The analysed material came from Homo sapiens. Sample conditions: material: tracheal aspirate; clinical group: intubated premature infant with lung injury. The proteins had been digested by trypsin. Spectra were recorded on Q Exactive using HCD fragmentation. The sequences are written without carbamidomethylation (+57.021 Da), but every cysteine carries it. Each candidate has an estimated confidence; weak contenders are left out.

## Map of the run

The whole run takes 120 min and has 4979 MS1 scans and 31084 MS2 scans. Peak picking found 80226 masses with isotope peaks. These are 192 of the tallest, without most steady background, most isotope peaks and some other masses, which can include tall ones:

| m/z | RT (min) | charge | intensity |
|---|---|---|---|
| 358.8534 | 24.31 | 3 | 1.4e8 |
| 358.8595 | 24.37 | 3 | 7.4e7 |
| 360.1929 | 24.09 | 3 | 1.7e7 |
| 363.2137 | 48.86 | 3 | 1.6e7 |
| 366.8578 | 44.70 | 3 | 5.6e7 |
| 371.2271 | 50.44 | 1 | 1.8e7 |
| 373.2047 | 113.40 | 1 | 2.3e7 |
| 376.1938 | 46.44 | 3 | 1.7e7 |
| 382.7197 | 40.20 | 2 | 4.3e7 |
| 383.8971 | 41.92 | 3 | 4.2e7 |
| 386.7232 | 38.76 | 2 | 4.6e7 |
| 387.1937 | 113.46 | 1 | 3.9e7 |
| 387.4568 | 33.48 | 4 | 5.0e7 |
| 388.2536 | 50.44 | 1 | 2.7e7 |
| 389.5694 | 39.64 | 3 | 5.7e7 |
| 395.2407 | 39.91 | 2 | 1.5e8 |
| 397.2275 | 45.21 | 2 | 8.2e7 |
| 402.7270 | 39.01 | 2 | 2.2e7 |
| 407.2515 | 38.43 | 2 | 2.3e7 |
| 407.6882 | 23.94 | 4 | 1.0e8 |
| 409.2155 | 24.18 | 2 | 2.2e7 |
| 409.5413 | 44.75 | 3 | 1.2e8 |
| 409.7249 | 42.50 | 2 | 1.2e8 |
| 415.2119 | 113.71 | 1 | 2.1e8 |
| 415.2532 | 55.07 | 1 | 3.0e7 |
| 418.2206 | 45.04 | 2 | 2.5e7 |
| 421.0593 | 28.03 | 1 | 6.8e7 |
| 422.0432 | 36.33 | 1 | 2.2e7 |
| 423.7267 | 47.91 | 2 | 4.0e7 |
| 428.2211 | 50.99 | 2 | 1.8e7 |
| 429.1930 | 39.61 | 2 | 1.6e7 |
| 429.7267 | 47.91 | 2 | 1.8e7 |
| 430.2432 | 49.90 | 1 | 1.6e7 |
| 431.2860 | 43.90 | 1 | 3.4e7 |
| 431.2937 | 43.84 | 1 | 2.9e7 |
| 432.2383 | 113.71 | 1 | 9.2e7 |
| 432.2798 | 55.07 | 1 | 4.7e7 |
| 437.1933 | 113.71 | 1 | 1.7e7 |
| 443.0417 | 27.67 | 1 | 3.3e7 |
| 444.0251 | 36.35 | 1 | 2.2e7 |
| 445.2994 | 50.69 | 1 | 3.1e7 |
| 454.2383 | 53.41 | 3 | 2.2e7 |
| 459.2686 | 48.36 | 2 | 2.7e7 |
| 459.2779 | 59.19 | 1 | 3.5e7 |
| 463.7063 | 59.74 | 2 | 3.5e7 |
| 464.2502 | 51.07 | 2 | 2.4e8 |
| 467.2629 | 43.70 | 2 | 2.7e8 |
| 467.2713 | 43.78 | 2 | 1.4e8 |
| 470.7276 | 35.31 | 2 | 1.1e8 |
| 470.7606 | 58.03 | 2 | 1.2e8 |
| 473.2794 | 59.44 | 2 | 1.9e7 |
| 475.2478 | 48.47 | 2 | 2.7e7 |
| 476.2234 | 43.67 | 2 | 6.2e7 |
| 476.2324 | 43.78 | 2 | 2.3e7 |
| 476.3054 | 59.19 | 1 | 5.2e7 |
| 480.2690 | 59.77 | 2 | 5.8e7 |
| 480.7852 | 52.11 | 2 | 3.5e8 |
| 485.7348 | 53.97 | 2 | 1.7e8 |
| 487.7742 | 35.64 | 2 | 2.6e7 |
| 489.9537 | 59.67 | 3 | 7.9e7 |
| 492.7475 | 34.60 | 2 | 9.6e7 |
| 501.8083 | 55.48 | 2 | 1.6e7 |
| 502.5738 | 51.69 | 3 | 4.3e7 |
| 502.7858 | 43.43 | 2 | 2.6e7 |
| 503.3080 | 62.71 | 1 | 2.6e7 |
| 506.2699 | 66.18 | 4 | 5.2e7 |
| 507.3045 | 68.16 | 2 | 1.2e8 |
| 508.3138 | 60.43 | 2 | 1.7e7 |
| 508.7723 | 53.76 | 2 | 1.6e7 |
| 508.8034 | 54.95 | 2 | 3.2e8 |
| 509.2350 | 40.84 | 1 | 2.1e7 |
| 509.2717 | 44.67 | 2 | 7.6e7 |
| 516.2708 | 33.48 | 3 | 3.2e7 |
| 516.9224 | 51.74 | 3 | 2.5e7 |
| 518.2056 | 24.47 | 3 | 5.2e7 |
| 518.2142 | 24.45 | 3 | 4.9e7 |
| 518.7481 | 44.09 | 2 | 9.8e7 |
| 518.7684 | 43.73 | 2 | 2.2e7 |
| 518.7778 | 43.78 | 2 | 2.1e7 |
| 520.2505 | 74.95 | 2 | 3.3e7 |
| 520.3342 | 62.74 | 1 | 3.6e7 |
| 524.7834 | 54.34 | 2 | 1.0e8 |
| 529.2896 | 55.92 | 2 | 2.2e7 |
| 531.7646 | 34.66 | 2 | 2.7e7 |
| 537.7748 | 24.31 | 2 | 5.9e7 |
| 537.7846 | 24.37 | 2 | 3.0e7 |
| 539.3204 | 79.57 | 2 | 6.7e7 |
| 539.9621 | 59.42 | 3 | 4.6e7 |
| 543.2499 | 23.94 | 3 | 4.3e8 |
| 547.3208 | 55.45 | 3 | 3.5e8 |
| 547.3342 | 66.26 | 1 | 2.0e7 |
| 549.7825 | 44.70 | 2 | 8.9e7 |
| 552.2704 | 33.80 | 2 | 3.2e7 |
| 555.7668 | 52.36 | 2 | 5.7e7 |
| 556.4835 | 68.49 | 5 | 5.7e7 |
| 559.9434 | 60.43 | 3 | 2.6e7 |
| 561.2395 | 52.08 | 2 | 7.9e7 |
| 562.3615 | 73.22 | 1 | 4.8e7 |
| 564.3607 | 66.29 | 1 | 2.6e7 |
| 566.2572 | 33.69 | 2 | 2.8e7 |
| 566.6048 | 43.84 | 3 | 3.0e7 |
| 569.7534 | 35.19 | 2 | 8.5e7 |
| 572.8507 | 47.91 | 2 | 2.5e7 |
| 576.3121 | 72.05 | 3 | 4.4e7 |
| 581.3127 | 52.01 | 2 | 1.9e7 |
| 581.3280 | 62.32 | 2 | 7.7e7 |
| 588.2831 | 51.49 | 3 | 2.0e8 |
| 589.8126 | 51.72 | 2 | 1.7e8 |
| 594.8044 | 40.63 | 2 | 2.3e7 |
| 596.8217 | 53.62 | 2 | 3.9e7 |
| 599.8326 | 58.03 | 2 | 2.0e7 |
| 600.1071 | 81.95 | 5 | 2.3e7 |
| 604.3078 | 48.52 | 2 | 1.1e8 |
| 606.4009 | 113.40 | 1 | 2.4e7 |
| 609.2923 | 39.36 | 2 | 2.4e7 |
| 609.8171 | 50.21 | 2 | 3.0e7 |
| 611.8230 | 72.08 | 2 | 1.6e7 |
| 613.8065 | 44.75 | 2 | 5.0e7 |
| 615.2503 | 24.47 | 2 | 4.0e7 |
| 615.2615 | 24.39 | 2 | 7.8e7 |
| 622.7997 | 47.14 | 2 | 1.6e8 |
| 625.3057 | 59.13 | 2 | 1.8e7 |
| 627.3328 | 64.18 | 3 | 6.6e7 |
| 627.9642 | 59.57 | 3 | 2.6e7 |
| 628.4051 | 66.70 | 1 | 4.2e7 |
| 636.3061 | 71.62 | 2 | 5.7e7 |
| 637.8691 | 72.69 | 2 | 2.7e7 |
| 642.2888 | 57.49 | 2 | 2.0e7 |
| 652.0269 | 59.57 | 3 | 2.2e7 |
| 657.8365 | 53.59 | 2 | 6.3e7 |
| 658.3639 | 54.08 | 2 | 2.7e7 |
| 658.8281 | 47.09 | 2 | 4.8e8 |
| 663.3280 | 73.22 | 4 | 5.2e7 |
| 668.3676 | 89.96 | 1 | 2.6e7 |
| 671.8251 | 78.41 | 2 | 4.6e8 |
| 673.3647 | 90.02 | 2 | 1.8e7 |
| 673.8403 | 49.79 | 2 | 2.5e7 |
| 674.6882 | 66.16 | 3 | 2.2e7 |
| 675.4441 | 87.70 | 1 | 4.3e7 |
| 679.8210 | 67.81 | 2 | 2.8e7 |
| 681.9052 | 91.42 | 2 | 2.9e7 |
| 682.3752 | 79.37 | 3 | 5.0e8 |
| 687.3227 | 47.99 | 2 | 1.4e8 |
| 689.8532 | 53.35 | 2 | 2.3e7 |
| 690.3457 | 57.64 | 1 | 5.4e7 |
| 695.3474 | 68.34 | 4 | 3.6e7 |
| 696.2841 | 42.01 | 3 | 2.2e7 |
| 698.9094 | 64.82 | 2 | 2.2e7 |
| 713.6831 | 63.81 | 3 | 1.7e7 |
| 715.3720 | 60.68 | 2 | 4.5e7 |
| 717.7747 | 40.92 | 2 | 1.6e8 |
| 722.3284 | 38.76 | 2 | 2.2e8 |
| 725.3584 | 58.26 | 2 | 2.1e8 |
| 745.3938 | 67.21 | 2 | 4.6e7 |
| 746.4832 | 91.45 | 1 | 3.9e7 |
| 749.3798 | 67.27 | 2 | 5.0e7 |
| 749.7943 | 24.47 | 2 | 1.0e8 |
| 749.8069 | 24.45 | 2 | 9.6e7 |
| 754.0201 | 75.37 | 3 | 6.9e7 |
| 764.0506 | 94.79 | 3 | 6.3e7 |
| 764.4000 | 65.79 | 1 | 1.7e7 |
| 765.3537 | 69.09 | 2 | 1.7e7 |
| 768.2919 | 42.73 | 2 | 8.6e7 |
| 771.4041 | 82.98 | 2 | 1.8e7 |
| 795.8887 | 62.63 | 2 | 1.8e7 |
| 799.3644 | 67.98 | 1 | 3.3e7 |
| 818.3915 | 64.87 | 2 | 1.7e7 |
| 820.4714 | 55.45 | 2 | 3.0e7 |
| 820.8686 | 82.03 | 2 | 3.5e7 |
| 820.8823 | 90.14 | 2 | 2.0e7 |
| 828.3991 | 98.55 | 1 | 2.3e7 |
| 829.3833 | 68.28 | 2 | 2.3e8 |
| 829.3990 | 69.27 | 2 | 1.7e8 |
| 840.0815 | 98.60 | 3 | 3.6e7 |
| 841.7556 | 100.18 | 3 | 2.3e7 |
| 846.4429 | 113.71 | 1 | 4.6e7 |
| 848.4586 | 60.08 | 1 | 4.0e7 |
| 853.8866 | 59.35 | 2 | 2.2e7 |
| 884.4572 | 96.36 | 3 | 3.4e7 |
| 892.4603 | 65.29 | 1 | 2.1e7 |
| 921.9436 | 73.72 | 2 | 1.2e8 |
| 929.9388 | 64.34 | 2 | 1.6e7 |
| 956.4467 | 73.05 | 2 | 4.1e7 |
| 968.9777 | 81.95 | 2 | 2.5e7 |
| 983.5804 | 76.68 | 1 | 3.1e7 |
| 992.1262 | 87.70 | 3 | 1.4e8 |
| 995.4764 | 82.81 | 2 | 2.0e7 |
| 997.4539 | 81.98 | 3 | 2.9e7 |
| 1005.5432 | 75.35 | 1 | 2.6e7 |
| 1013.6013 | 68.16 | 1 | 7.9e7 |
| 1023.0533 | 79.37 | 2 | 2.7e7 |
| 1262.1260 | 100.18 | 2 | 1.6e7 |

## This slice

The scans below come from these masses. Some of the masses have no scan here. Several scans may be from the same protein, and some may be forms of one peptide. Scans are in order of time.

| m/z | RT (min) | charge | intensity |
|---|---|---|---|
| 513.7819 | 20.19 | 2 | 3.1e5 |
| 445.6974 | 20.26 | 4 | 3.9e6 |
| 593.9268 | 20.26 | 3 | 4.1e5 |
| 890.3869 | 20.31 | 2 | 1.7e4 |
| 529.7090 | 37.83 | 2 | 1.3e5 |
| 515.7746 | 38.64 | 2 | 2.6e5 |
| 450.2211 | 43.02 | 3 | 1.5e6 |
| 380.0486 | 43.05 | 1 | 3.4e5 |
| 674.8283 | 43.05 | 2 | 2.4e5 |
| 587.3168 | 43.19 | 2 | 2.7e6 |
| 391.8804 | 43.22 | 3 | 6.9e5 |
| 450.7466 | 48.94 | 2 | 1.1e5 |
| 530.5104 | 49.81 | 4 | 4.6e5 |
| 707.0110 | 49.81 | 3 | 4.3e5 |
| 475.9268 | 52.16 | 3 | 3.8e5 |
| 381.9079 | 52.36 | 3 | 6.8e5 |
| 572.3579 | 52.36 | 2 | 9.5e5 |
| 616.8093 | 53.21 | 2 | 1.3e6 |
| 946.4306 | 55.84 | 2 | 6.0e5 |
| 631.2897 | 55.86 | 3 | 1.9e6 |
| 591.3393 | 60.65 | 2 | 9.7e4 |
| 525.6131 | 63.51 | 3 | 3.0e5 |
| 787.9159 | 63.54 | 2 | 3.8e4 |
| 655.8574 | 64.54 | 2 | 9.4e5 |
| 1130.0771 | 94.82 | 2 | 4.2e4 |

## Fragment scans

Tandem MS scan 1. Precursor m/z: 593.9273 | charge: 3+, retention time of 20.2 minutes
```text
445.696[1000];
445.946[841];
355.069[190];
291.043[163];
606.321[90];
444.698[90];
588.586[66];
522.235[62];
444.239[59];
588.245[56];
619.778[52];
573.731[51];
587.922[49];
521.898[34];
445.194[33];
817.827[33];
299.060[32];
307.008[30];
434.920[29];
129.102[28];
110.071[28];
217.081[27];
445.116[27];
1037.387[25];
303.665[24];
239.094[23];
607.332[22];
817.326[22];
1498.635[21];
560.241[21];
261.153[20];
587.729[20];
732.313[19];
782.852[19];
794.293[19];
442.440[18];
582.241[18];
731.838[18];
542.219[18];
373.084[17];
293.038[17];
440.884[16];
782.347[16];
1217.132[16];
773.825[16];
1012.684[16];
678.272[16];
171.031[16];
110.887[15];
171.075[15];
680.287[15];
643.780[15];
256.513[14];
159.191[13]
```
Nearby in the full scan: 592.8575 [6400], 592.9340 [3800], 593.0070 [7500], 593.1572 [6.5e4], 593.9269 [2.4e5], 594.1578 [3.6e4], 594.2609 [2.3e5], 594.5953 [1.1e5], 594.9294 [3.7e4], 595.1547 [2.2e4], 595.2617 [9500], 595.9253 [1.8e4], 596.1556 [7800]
Fragment ions:
y2	261.153
y5	606.321
y5^2	303.665
y10^2	619.778
y13^2	782.347
y13^3	521.898
y14^3	560.241
b2	217.081
b5	542.219
b7	794.293
b9	1037.387
b10^2	587.729
b14^2	817.326
y1-18	129.102
y13-17^2	773.825
b12-17^2	678.272
precursor-18^3	587.922
precursor-17^3	588.245
immonium H	110.071
y13^3+i	522.235
y13^2+i	782.852
b14^2+i	817.827
Putative IDs:
- TDTSHHDQDHPTFNK, probability 0.90

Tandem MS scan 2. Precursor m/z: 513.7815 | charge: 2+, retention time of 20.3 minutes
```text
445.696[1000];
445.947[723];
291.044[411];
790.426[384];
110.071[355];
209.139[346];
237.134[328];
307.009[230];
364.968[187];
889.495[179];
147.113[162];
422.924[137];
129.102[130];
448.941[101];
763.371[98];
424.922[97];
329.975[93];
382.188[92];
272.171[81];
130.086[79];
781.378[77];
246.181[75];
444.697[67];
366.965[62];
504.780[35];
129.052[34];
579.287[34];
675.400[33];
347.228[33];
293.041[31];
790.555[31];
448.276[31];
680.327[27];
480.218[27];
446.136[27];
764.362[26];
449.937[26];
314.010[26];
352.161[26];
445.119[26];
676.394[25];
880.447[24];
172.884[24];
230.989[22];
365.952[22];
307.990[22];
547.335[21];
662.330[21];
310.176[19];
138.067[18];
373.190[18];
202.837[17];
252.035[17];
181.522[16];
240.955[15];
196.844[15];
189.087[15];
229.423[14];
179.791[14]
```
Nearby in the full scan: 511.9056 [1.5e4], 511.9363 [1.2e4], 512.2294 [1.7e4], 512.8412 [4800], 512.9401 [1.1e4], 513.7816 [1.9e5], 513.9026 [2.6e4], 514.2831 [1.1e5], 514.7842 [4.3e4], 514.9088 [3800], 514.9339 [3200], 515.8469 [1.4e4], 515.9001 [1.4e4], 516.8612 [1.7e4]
Fragment ions:
y1	147.113
y2	246.181
y3	347.228
y4	448.276
y5	547.335
y6	675.400
y7	790.426
y8	889.495
b2	237.134
b3	352.161
b4	480.218
b5	579.287
b6	680.327
b7	781.378
b8	880.447
y1-18	129.102
y1-17	130.086
b6-18	662.330
b7-18	763.371
b7-17	764.362
b7-18^2	382.188
a2	209.139
precursor-18^2	504.780
immonium H	110.071
Putative IDs:
- HVDQVTTVK, probability 0.99

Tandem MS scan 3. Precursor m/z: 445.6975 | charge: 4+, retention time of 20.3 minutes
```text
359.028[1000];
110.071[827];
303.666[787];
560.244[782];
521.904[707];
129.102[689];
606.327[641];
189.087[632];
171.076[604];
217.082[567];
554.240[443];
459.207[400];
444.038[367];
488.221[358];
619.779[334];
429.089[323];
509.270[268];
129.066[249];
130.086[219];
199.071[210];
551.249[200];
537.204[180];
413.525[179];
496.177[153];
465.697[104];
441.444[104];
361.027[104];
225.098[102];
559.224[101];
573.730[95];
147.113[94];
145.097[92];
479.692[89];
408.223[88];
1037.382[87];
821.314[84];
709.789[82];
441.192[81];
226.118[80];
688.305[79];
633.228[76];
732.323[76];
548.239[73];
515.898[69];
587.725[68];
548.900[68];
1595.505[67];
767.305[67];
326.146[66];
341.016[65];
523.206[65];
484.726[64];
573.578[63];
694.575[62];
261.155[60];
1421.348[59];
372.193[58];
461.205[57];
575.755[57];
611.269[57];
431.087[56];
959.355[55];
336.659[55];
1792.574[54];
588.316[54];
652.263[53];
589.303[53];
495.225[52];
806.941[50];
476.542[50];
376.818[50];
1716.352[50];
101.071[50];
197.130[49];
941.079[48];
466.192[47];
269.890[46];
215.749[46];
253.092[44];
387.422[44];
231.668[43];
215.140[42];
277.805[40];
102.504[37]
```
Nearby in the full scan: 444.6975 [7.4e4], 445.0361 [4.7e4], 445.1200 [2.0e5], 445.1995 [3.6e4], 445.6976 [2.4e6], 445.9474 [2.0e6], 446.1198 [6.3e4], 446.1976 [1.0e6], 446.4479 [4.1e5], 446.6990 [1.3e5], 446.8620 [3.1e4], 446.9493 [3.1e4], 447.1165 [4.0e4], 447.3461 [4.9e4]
Same neutral mass as scan 1, in a different charge state and at about the same time. The peaks in common include scan 1's b9, b10^2, y2, y5, y5^2, y10^2, y13^3 and y14^3.
Fragment ions:
y1	147.113
y2	261.155
y3	408.223
y4	509.270
y5	606.327
y5^2	303.666
y6^2	372.193
y9^2	551.249
y10^2	619.779
y10^3	413.525
y11^2	688.305
y11^3	459.207
y12^3	488.221
y13^3	521.904
y14^3	560.244
b2	217.082
b9	1037.382
b10^2	587.725
y1-18	129.102
y1-17	130.086
y5-18	588.316
y5-17	589.303
y8-18^2	484.726
y10-17^2	611.269
b2-18	199.071
a2	189.087
precursor-18^4	441.192
precursor-17^4	441.444
internal SH	225.098
internal HD	253.092
internal TSH	326.146
internal HDQD	496.177
immonium Q	101.071
immonium H	110.071
Putative IDs:
- TDTSHHDQDHPTFNK, probability 0.99

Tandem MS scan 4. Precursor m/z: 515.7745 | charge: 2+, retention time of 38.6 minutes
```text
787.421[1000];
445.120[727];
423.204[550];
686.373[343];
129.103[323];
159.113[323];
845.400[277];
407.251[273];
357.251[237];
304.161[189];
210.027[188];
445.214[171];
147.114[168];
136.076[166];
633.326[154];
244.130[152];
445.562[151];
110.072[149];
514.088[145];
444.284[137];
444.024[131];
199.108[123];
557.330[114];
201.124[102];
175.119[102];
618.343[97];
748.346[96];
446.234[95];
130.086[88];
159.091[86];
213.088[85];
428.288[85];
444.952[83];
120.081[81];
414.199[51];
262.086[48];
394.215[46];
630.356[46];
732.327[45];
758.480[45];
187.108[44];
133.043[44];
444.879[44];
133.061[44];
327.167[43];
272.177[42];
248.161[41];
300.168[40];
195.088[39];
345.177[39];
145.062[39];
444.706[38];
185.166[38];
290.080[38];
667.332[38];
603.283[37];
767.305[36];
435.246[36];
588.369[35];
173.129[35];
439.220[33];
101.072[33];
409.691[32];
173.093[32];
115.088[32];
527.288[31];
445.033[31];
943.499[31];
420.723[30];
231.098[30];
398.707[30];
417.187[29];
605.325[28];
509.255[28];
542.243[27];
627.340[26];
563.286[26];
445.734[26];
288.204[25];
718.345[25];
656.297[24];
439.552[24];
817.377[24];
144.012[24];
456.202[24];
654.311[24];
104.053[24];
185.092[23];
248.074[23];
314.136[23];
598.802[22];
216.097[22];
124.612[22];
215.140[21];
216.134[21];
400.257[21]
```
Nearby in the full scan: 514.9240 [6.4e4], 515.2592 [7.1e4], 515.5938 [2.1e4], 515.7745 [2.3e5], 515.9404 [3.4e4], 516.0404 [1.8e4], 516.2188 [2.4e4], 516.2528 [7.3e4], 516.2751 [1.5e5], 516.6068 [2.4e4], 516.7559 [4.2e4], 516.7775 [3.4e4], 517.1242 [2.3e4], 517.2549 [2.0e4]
Fragment ions:
y1	147.114
y3	357.251
y4	428.288
y5	557.330
y6	686.373
y7	787.421
y7^2	394.215
b2	145.062
b3	244.130
b4	345.177
y1-18	129.103
y1-17	130.086
b4-18	327.167
b7-18	656.297
a3	216.134
Putative IDs:
- SGVTEEAPLK, probability 0.99

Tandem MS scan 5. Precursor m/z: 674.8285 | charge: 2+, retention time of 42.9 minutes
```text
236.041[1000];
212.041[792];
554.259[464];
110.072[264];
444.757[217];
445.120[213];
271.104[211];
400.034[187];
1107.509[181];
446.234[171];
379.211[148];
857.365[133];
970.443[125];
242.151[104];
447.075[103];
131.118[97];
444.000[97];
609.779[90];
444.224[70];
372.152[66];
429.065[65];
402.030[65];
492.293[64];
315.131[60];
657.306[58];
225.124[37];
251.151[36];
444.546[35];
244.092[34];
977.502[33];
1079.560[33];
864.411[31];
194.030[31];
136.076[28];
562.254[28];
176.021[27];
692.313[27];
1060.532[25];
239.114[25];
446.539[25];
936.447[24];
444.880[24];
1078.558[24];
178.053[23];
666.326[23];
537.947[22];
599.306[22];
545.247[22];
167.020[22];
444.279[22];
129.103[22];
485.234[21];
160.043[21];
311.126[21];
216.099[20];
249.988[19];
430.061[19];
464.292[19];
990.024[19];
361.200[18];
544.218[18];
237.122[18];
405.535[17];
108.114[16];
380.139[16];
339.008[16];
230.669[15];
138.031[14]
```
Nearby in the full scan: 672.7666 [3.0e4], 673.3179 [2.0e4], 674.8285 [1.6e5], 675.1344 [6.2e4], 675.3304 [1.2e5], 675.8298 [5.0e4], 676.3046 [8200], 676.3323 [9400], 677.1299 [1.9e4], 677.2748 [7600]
Fragment ions:
y2	271.104
y3	372.152
y4	485.234
y7	857.365
y8	970.443
y9	1107.509
y9^2	554.259
b2	242.151
b3	379.211
b4	492.293
b8	977.502
b9	1078.558
y9-18^2	545.247
y10-17^2	609.779
b2-17	225.124
b3-18	361.200
b9-18	1060.532
b10-18^2	599.306
immonium H	110.072
Putative IDs:
- LQHLENELTHD, probability 0.99

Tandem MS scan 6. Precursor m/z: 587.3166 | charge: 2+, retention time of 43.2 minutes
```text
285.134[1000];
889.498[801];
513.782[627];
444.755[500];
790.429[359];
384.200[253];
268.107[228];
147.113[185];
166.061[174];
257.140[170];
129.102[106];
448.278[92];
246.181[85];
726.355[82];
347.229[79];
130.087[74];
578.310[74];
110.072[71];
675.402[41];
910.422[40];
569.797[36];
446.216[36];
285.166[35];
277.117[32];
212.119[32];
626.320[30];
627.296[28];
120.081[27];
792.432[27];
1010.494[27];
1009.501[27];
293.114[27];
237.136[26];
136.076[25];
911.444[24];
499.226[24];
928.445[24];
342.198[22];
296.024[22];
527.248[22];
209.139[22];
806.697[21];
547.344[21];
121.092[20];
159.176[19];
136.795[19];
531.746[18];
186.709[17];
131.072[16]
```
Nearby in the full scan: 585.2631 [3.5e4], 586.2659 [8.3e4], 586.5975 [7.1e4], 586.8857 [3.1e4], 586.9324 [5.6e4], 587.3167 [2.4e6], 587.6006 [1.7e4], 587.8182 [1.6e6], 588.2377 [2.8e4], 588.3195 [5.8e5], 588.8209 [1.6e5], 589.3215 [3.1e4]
Compared with scan 2, this peptide measures about 147.07 Da heavier. Recurring here: scan 2's y1, y2, y3, y4, y5, y6, y7 and y8. Shifted by that mass: that scan's b2 to 384.200 (b3 here), b3 to 499.226 (b4 here), b5 to 726.355 (b6 here), b7 to 928.445 (b8 here).
Fragment ions:
y1	147.113
y2	246.181
y3	347.229
y4	448.278
y5	547.344
y6	675.402
y7	790.429
y8	889.498
y9^2	513.782
b2	285.134
b3	384.200
b4	499.226
b6	726.355
b8	928.445
y1-18	129.102
y1-17	130.087
b9-18	1009.501
b9-17	1010.494
a2	257.140
precursor-18^2	578.310
internal HV-28	209.139
internal HV	237.136
immonium H	110.072
immonium F	120.081
Putative IDs:
- FHVDQVTTVK, probability 0.99

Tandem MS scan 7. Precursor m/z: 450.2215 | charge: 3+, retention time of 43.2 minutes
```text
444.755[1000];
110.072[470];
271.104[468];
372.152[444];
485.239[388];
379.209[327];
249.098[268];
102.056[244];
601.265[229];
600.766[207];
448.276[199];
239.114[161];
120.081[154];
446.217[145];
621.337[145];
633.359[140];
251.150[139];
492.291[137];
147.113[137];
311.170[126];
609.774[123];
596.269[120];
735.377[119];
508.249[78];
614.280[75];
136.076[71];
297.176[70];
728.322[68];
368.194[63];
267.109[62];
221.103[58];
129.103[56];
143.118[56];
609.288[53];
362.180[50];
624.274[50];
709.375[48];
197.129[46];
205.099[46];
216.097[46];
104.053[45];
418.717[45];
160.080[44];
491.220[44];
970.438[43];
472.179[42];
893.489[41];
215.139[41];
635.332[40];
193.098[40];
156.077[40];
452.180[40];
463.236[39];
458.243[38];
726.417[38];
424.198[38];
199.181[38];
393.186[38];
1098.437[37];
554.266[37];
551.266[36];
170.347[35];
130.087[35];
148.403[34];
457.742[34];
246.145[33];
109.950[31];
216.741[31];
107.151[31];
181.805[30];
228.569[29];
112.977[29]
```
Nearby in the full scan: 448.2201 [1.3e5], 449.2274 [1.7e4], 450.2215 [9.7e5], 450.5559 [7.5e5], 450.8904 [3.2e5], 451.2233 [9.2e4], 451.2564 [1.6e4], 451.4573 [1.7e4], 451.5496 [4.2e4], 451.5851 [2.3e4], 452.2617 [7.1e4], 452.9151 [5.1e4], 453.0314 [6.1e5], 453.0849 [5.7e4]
Same neutral mass as scan 5, at another charge and at about the same time. Recurring here: scan 5's b3, b4, y2, y3, y4, y8 and y9^2.
Fragment ions:
y2	271.104
y3	372.152
y4	485.239
y5	614.280
y6	728.322
y8	970.438
y9^2	554.266
b3	379.209
b4	492.291
b5	621.337
b5^2	311.170
b6	735.377
b6^2	368.194
y5-18	596.269
y10-18^2	609.288
y10-17^2	609.774
b3-17	362.180
b7-17^2	424.198
internal LT-18	197.129
internal LT	215.139
internal TH-18	221.103
internal TH	239.114
internal HL	251.150
internal QHLE	508.249
immonium E	102.056
immonium H	110.072
Putative IDs:
- LQHLENELTHD, probability 0.99

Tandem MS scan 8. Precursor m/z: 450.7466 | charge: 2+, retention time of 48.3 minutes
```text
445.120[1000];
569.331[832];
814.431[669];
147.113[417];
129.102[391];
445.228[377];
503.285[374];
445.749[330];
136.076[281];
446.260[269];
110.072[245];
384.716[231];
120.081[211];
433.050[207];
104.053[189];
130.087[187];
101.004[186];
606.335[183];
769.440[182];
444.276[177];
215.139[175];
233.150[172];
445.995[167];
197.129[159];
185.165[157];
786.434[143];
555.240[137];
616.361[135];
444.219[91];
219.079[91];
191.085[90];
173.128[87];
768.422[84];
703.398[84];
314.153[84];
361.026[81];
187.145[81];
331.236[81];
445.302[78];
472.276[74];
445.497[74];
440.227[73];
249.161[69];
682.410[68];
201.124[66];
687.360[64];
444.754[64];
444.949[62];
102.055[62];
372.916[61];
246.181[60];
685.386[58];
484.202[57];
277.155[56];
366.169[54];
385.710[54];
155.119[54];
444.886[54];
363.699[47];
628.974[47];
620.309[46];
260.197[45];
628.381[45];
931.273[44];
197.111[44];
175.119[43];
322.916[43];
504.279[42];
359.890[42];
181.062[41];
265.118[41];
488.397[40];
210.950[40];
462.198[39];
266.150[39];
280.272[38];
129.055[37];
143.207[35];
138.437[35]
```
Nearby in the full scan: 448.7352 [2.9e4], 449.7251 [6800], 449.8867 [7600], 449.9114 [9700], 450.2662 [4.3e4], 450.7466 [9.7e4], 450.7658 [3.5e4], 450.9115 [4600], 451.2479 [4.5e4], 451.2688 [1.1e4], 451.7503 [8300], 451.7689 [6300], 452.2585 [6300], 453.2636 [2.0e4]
Fragment ions:
y1	147.113
y2	246.181
y4	472.276
y5	569.331
y6	682.410
y7	769.440
b2	219.079
y1-18	129.102
y1-17	130.087
b3-18	314.153
a2	191.085
immonium E	102.055
immonium M	104.053
Putative IDs:
- MSIPPEVK, probability 0.99

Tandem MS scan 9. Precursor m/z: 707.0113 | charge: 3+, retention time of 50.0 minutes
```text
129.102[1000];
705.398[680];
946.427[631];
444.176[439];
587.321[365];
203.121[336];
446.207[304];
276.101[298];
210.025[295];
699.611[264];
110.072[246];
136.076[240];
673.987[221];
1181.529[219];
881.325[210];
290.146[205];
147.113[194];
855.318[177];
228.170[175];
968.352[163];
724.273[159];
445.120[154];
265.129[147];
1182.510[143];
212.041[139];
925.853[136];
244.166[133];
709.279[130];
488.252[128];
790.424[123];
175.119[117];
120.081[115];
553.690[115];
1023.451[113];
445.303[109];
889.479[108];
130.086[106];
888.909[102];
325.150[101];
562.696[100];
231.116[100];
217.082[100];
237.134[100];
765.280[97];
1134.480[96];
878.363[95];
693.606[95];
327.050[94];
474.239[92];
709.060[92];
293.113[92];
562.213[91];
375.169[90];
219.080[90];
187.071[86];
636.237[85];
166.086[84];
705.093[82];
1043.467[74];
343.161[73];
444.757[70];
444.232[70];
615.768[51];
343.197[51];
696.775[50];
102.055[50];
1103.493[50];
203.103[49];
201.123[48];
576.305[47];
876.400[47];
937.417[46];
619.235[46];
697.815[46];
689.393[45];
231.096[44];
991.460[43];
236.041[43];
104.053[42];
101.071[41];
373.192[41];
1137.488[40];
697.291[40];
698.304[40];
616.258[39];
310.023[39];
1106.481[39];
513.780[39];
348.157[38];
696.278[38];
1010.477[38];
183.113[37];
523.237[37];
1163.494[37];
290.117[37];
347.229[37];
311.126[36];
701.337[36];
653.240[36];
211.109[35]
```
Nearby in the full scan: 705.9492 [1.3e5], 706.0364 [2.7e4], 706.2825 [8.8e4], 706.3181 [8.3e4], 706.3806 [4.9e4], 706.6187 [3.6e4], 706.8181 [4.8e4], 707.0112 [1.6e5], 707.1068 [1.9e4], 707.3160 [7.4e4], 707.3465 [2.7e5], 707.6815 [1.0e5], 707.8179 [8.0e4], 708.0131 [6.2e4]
Relative to scan 6, the neutral mass is about 945.39 Da heavier. The peaks in common include scan 6's y1, y3, y7 and y9^2.
Fragment ions:
y1	147.113
y3	347.229
y7	790.424
y9^2	513.780
y10^2	587.321
y15^2	888.909
y16^2	946.427
y17^2	1010.477
y17^3	673.987
b2	228.170
b3	343.197
b10^2	615.768
b16^2	937.417
y1-18	129.102
y1-17	130.086
b6-17^2	343.161
precursor-17^3	701.337
immonium Q	101.071
immonium E	102.055
immonium H	110.072
immonium F	120.081
Putative IDs:
- VKDTEEEDFHVDQVTTVK, probability 0.99

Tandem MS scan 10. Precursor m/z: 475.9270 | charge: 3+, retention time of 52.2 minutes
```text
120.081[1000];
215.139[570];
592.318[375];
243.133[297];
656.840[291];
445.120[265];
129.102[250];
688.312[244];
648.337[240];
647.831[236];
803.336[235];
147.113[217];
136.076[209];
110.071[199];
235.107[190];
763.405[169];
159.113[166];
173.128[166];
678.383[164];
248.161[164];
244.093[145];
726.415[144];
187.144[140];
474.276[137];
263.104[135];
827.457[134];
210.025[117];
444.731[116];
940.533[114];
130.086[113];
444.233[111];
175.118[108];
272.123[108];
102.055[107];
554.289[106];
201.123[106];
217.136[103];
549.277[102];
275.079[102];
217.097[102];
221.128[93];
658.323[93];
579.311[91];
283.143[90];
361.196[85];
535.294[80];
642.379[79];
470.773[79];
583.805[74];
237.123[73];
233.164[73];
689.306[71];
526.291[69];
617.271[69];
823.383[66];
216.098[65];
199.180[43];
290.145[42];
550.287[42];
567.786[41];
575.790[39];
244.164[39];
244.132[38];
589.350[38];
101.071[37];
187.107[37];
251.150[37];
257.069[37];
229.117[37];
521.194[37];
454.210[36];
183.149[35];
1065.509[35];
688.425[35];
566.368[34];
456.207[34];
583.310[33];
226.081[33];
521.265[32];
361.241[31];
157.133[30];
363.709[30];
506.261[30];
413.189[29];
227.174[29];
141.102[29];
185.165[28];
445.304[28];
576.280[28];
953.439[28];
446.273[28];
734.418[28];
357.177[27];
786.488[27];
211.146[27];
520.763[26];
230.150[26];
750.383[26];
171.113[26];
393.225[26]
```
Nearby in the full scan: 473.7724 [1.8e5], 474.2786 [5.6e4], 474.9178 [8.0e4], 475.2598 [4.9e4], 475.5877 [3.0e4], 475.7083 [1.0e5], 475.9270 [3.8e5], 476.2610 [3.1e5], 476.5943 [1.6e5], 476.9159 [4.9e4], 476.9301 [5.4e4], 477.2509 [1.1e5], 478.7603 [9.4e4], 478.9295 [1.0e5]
Fragment ions:
y1	147.113
y2	248.161
y3	361.241
y5	589.350
y6	726.415
y6^2	363.709
y7	827.457
y8	940.533
y8^2	470.773
y9^2	535.294
y10^2	592.318
y11^2	656.840
b2	243.133
b3	357.177
b9	1065.509
y1-18	129.102
y1-17	130.086
y2-18	230.150
y9-18^2	526.291
y10-18^2	583.310
y10-17^2	583.805
y11-18^2	647.831
y11-17^2	648.337
a2	215.139
immonium E	102.055
immonium H	110.071
Putative IDs:
- LENELTHDIITK, probability 0.99

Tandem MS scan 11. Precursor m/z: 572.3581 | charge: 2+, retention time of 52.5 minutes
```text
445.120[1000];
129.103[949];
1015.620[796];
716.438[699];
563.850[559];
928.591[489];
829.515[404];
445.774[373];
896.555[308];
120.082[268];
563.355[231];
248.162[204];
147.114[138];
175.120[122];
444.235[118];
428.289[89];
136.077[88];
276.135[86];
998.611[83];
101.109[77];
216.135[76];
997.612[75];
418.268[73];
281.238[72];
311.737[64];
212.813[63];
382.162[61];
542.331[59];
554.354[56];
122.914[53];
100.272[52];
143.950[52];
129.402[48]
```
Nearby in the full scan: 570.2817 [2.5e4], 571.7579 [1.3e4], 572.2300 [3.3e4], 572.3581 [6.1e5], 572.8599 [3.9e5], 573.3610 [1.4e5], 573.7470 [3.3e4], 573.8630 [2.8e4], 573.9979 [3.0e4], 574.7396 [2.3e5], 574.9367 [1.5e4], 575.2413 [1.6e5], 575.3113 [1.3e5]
Fragment ions:
y1	147.114
y2	248.162
y4	418.268
y7	716.438
y8	829.515
y9	928.591
y10	1015.620
b2	216.135
b4	428.289
b9	896.555
b10	997.612
y1-18	129.103
a1	101.109
precursor-18^2	563.355
precursor-17^2	563.850
b10+i	998.611
Putative IDs:
- KSVLGQLGITK, probability 0.99

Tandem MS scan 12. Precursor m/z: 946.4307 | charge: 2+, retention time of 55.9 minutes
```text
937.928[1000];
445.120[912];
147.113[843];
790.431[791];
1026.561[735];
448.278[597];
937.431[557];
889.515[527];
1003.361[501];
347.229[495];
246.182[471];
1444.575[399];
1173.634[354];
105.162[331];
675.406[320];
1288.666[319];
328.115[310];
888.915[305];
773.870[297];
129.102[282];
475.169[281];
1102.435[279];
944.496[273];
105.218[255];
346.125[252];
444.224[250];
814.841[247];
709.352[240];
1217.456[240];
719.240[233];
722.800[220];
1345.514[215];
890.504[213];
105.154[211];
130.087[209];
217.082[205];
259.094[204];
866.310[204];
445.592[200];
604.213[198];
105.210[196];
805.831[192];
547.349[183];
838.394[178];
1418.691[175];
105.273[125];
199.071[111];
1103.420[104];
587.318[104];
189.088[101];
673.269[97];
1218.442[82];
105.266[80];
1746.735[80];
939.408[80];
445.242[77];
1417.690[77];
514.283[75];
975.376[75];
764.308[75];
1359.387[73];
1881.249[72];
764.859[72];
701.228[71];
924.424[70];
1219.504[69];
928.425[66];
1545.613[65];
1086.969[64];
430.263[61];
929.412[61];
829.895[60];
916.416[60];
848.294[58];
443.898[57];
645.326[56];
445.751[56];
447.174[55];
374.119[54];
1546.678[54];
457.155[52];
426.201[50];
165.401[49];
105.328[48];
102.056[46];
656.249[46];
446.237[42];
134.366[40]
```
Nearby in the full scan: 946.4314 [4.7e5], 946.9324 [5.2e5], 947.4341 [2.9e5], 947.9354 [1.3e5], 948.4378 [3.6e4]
Against scan 9, the neutral mass is about 227.17 Da lighter. Shared peaks include that scan's y1, y3, y7, y10^2 and y15^2.
Fragment ions:
y1	147.113
y2	246.182
y3	347.229
y4	448.278
y5	547.349
y6	675.406
y7	790.431
y8	889.515
y9	1026.561
y10	1173.634
y10^2	587.318
y11	1288.666
y12	1417.690
y12^2	709.352
y13^2	773.870
y14^2	838.394
y15^2	888.915
b2	217.082
b3	346.125
b4	475.169
b5	604.213
b6	719.240
b7	866.310
b8	1003.361
b9	1102.435
b10	1217.456
b11	1345.514
b11^2	673.269
b12	1444.575
b12^2	722.800
b13	1545.613
y1-18	129.102
y1-17	130.087
y4-18	430.263
y13-18^2	764.859
y14-17^2	829.895
b2-18	199.071
b3-18	328.115
b4-18	457.155
b6-18	701.228
b7-18	848.294
b13-18^2	764.308
b14-18^2	814.841
a2	189.088
a4	447.174
a8	975.376
precursor-18^2	937.431
precursor-17^2	937.928
internal EE	259.094
internal EED	374.119
immonium E	102.056
Putative IDs:
- DTEEEDFHVDQVTTVK, probability 0.99

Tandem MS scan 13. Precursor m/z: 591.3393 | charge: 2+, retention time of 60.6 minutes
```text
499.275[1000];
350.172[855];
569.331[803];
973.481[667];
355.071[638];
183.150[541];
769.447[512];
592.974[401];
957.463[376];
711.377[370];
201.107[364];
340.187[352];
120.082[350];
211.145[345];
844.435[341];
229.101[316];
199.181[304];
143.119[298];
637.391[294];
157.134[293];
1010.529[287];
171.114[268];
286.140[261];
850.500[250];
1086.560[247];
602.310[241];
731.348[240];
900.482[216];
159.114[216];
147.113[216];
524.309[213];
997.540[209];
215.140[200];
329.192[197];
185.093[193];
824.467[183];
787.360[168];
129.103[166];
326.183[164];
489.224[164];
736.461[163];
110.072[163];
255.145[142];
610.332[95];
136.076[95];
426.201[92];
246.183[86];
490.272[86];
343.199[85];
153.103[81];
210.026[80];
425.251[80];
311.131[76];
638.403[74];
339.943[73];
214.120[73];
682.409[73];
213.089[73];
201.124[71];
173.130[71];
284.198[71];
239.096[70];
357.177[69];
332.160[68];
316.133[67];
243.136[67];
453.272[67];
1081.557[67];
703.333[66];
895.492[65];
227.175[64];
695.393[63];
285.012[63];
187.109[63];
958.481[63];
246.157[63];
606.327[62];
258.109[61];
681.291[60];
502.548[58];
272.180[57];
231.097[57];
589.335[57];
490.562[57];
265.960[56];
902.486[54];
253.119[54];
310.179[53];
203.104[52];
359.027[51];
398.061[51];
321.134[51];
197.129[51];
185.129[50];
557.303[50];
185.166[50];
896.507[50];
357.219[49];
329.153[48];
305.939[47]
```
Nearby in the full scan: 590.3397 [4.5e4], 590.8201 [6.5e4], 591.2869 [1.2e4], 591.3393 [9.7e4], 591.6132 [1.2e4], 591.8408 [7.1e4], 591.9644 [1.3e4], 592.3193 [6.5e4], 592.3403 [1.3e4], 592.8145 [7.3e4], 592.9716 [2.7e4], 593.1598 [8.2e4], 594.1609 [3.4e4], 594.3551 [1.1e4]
Compared with scan 8, the neutral mass is about 281.19 Da heavier. Recurring here: scan 8's y1, y2, y5, y6 and y7.
Fragment ions:
y1	147.113
y2	246.183
y5	569.331
y6	682.409
y7	769.447
y8	900.482
y9	997.540
y9^2	499.275
b2	185.129
y1-18	129.103
y9-18^2	490.272
a2	157.134
internal PMS	316.133
Putative IDs:
- AIPMSIPPEVK, probability 0.99

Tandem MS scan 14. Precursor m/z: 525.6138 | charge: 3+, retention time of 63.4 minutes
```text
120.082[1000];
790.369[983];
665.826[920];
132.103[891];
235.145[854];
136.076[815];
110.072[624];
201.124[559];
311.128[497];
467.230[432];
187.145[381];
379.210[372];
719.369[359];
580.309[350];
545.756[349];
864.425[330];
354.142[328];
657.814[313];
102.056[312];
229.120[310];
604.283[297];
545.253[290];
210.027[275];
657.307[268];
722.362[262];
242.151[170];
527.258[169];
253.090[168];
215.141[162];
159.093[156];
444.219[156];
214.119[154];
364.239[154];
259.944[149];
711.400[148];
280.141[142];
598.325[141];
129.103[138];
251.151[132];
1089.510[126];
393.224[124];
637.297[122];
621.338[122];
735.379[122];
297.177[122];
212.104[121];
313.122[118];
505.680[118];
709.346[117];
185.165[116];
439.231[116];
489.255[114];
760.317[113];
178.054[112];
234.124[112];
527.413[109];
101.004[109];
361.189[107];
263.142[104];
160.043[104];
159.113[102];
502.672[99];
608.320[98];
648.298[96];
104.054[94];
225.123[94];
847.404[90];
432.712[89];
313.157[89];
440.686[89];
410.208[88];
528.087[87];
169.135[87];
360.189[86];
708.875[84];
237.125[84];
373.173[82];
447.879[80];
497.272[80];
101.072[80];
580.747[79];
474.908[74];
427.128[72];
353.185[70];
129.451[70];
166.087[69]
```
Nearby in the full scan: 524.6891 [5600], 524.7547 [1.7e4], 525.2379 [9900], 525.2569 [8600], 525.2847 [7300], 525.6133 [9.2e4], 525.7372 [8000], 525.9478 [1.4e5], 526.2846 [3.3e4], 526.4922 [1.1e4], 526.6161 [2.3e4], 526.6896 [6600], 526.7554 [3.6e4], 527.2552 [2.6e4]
Against scan 7, the neutral mass is about 226.18 Da heavier. Shared peaks include scan 7's b3, b5 and b6. Moved by the same mass: that scan's y2 to 497.272 (y4 here), y3 to 598.325 (y5 here), y4 to 711.400 (y6 here).
Fragment ions:
y1	132.103
y4	497.272
y5	598.325
y6	711.400
b2	242.151
b3	379.210
b5	621.338
b6	735.379
b7	864.425
b7^2	432.712
b8^2	489.255
b10^2	608.320
b11^2	665.826
b12^2	722.362
y5-18	580.309
b2-17	225.123
b7-17	847.404
b11-17^2	657.307
internal THD	354.142
internal LTHD	467.230
immonium Q	101.072
immonium E	102.056
immonium H	110.072
b11-17^2+i	657.814
Putative IDs:
- LQHLENELTHDII, probability 0.99

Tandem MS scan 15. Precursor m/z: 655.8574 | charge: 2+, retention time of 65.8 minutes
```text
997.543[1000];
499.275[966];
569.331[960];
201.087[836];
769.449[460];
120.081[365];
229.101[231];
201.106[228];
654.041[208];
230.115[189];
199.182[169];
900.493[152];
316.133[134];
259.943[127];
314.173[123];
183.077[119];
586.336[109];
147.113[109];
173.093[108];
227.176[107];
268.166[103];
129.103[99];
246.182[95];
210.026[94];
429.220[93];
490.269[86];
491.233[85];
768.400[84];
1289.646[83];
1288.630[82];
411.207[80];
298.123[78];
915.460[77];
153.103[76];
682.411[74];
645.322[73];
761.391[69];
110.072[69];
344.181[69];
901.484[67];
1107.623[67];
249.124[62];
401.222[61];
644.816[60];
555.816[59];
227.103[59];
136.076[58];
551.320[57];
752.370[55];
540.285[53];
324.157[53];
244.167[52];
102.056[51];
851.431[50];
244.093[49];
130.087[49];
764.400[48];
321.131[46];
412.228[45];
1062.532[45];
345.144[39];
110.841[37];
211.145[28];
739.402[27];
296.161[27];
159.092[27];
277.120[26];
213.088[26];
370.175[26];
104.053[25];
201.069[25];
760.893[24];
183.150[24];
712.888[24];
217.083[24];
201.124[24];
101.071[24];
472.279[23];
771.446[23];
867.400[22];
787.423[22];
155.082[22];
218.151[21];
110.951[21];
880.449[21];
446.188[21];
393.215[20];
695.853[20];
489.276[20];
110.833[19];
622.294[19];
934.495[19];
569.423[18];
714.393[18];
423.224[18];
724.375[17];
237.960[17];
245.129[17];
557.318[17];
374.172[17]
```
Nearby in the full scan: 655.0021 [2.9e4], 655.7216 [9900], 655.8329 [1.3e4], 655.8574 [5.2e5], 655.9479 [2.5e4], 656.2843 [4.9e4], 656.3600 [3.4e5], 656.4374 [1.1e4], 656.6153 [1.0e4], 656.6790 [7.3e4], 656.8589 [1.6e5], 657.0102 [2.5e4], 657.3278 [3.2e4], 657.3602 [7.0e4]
Compared with scan 13, this peptide measures about 129.04 Da heavier. Recurring here: scan 13's y1, y2, y5, y6, y7, y8, y9 and y9^2. Moved by the same mass: that scan's b2 to 314.173 (b3 here).
Fragment ions:
y1	147.113
y2	246.182
y4	472.279
y5	569.331
y6	682.411
y7	769.449
y8	900.493
y9	997.543
y9^2	499.275
y10^2	555.816
b2	201.087
b3	314.173
y1-18	129.103
y1-17	130.087
y5-18	551.320
y9-18^2	490.269
b2-18	183.077
b3-18	296.161
b4-18	393.215
b7-18	724.375
a1	102.056
a2	173.093
internal IP-28	183.150
internal PM-28	201.106
internal SI	201.124
internal IP	211.145
internal PE	227.103
internal PM	229.101
internal PMS-18	298.123
internal PMS	316.133
internal PPE	324.157
internal PPEV	423.224
internal IPMS	429.220
immonium M	104.053
Putative IDs:
- EAIPMSIPPEVK, probability 0.99

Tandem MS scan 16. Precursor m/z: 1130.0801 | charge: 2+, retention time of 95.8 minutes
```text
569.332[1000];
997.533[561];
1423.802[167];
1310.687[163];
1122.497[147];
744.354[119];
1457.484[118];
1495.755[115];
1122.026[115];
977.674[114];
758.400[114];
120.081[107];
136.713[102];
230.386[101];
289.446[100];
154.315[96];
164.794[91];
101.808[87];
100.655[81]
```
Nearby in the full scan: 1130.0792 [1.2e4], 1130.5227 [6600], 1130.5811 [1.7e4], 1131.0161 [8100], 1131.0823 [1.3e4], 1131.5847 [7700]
Fragment ions:
y5	569.332
y9	997.533
y12	1310.687
y13	1423.802
immonium F	120.081
Putative IDs:
- GTEAAGAMFLEAIPMSIPPEVK, probability 0.60
- other, probability 0.40

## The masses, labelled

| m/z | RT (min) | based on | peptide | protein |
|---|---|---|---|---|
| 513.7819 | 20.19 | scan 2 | HVDQVTTVK | SERPINA1 |
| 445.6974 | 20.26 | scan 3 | TDTSHHDQDHPTFNK | SERPINA1 |
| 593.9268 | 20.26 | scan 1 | TDTSHHDQDHPTFNK | SERPINA1 |
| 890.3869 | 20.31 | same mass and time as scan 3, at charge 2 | TDTSHHDQDHPTFNK | SERPINA1 |
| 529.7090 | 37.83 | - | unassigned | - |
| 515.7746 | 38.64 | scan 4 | SGVTEEAPLK | SERPINA1 |
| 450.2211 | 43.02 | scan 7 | LQHLENELTHD | SERPINA1 |
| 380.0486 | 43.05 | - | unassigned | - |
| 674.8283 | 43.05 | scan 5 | LQHLENELTHD | SERPINA1 |
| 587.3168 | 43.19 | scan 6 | FHVDQVTTVK | SERPINA1 |
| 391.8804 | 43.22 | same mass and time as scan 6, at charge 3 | FHVDQVTTVK | SERPINA1 |
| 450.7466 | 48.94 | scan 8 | MSIPPEVK | SERPINA1 |
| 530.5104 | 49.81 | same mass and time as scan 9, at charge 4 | VKDTEEEDFHVDQVTTVK | SERPINA1 |
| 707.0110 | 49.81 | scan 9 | VKDTEEEDFHVDQVTTVK | SERPINA1 |
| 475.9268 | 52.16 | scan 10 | LENELTHDIITK | SERPINA1 |
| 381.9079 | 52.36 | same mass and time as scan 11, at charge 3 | KSVLGQLGITK | SERPINA1 |
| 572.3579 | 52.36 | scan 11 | KSVLGQLGITK | SERPINA1 |
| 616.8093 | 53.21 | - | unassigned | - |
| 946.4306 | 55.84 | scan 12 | DTEEEDFHVDQVTTVK | SERPINA1 |
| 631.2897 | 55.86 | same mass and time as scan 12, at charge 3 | DTEEEDFHVDQVTTVK | SERPINA1 |
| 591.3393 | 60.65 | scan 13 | AIPMSIPPEVK | SERPINA1 |
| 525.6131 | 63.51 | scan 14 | LQHLENELTHDII | SERPINA1 |
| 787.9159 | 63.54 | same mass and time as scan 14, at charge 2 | LQHLENELTHDII | SERPINA1 |
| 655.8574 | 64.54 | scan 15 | EAIPMSIPPEVK | SERPINA1 |
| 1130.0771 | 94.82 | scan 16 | GTEAAGAMFLEAIPMSIPPEVK (uncertain) | SERPINA1, if the peptide is right |

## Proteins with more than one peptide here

- Scans 1, 2, 3, 4, 5, 6, 7, 8, 9, 10, 11, 12, 13, 14 and 15: 13 peptides of Alpha-1-antitrypsin (SERPINA1, P01009). These scans cover residues 35-49, 224-241, 284-298, 324-334, 343-352 and 378-389 of its 418 residues. Scan 16 may belong here too.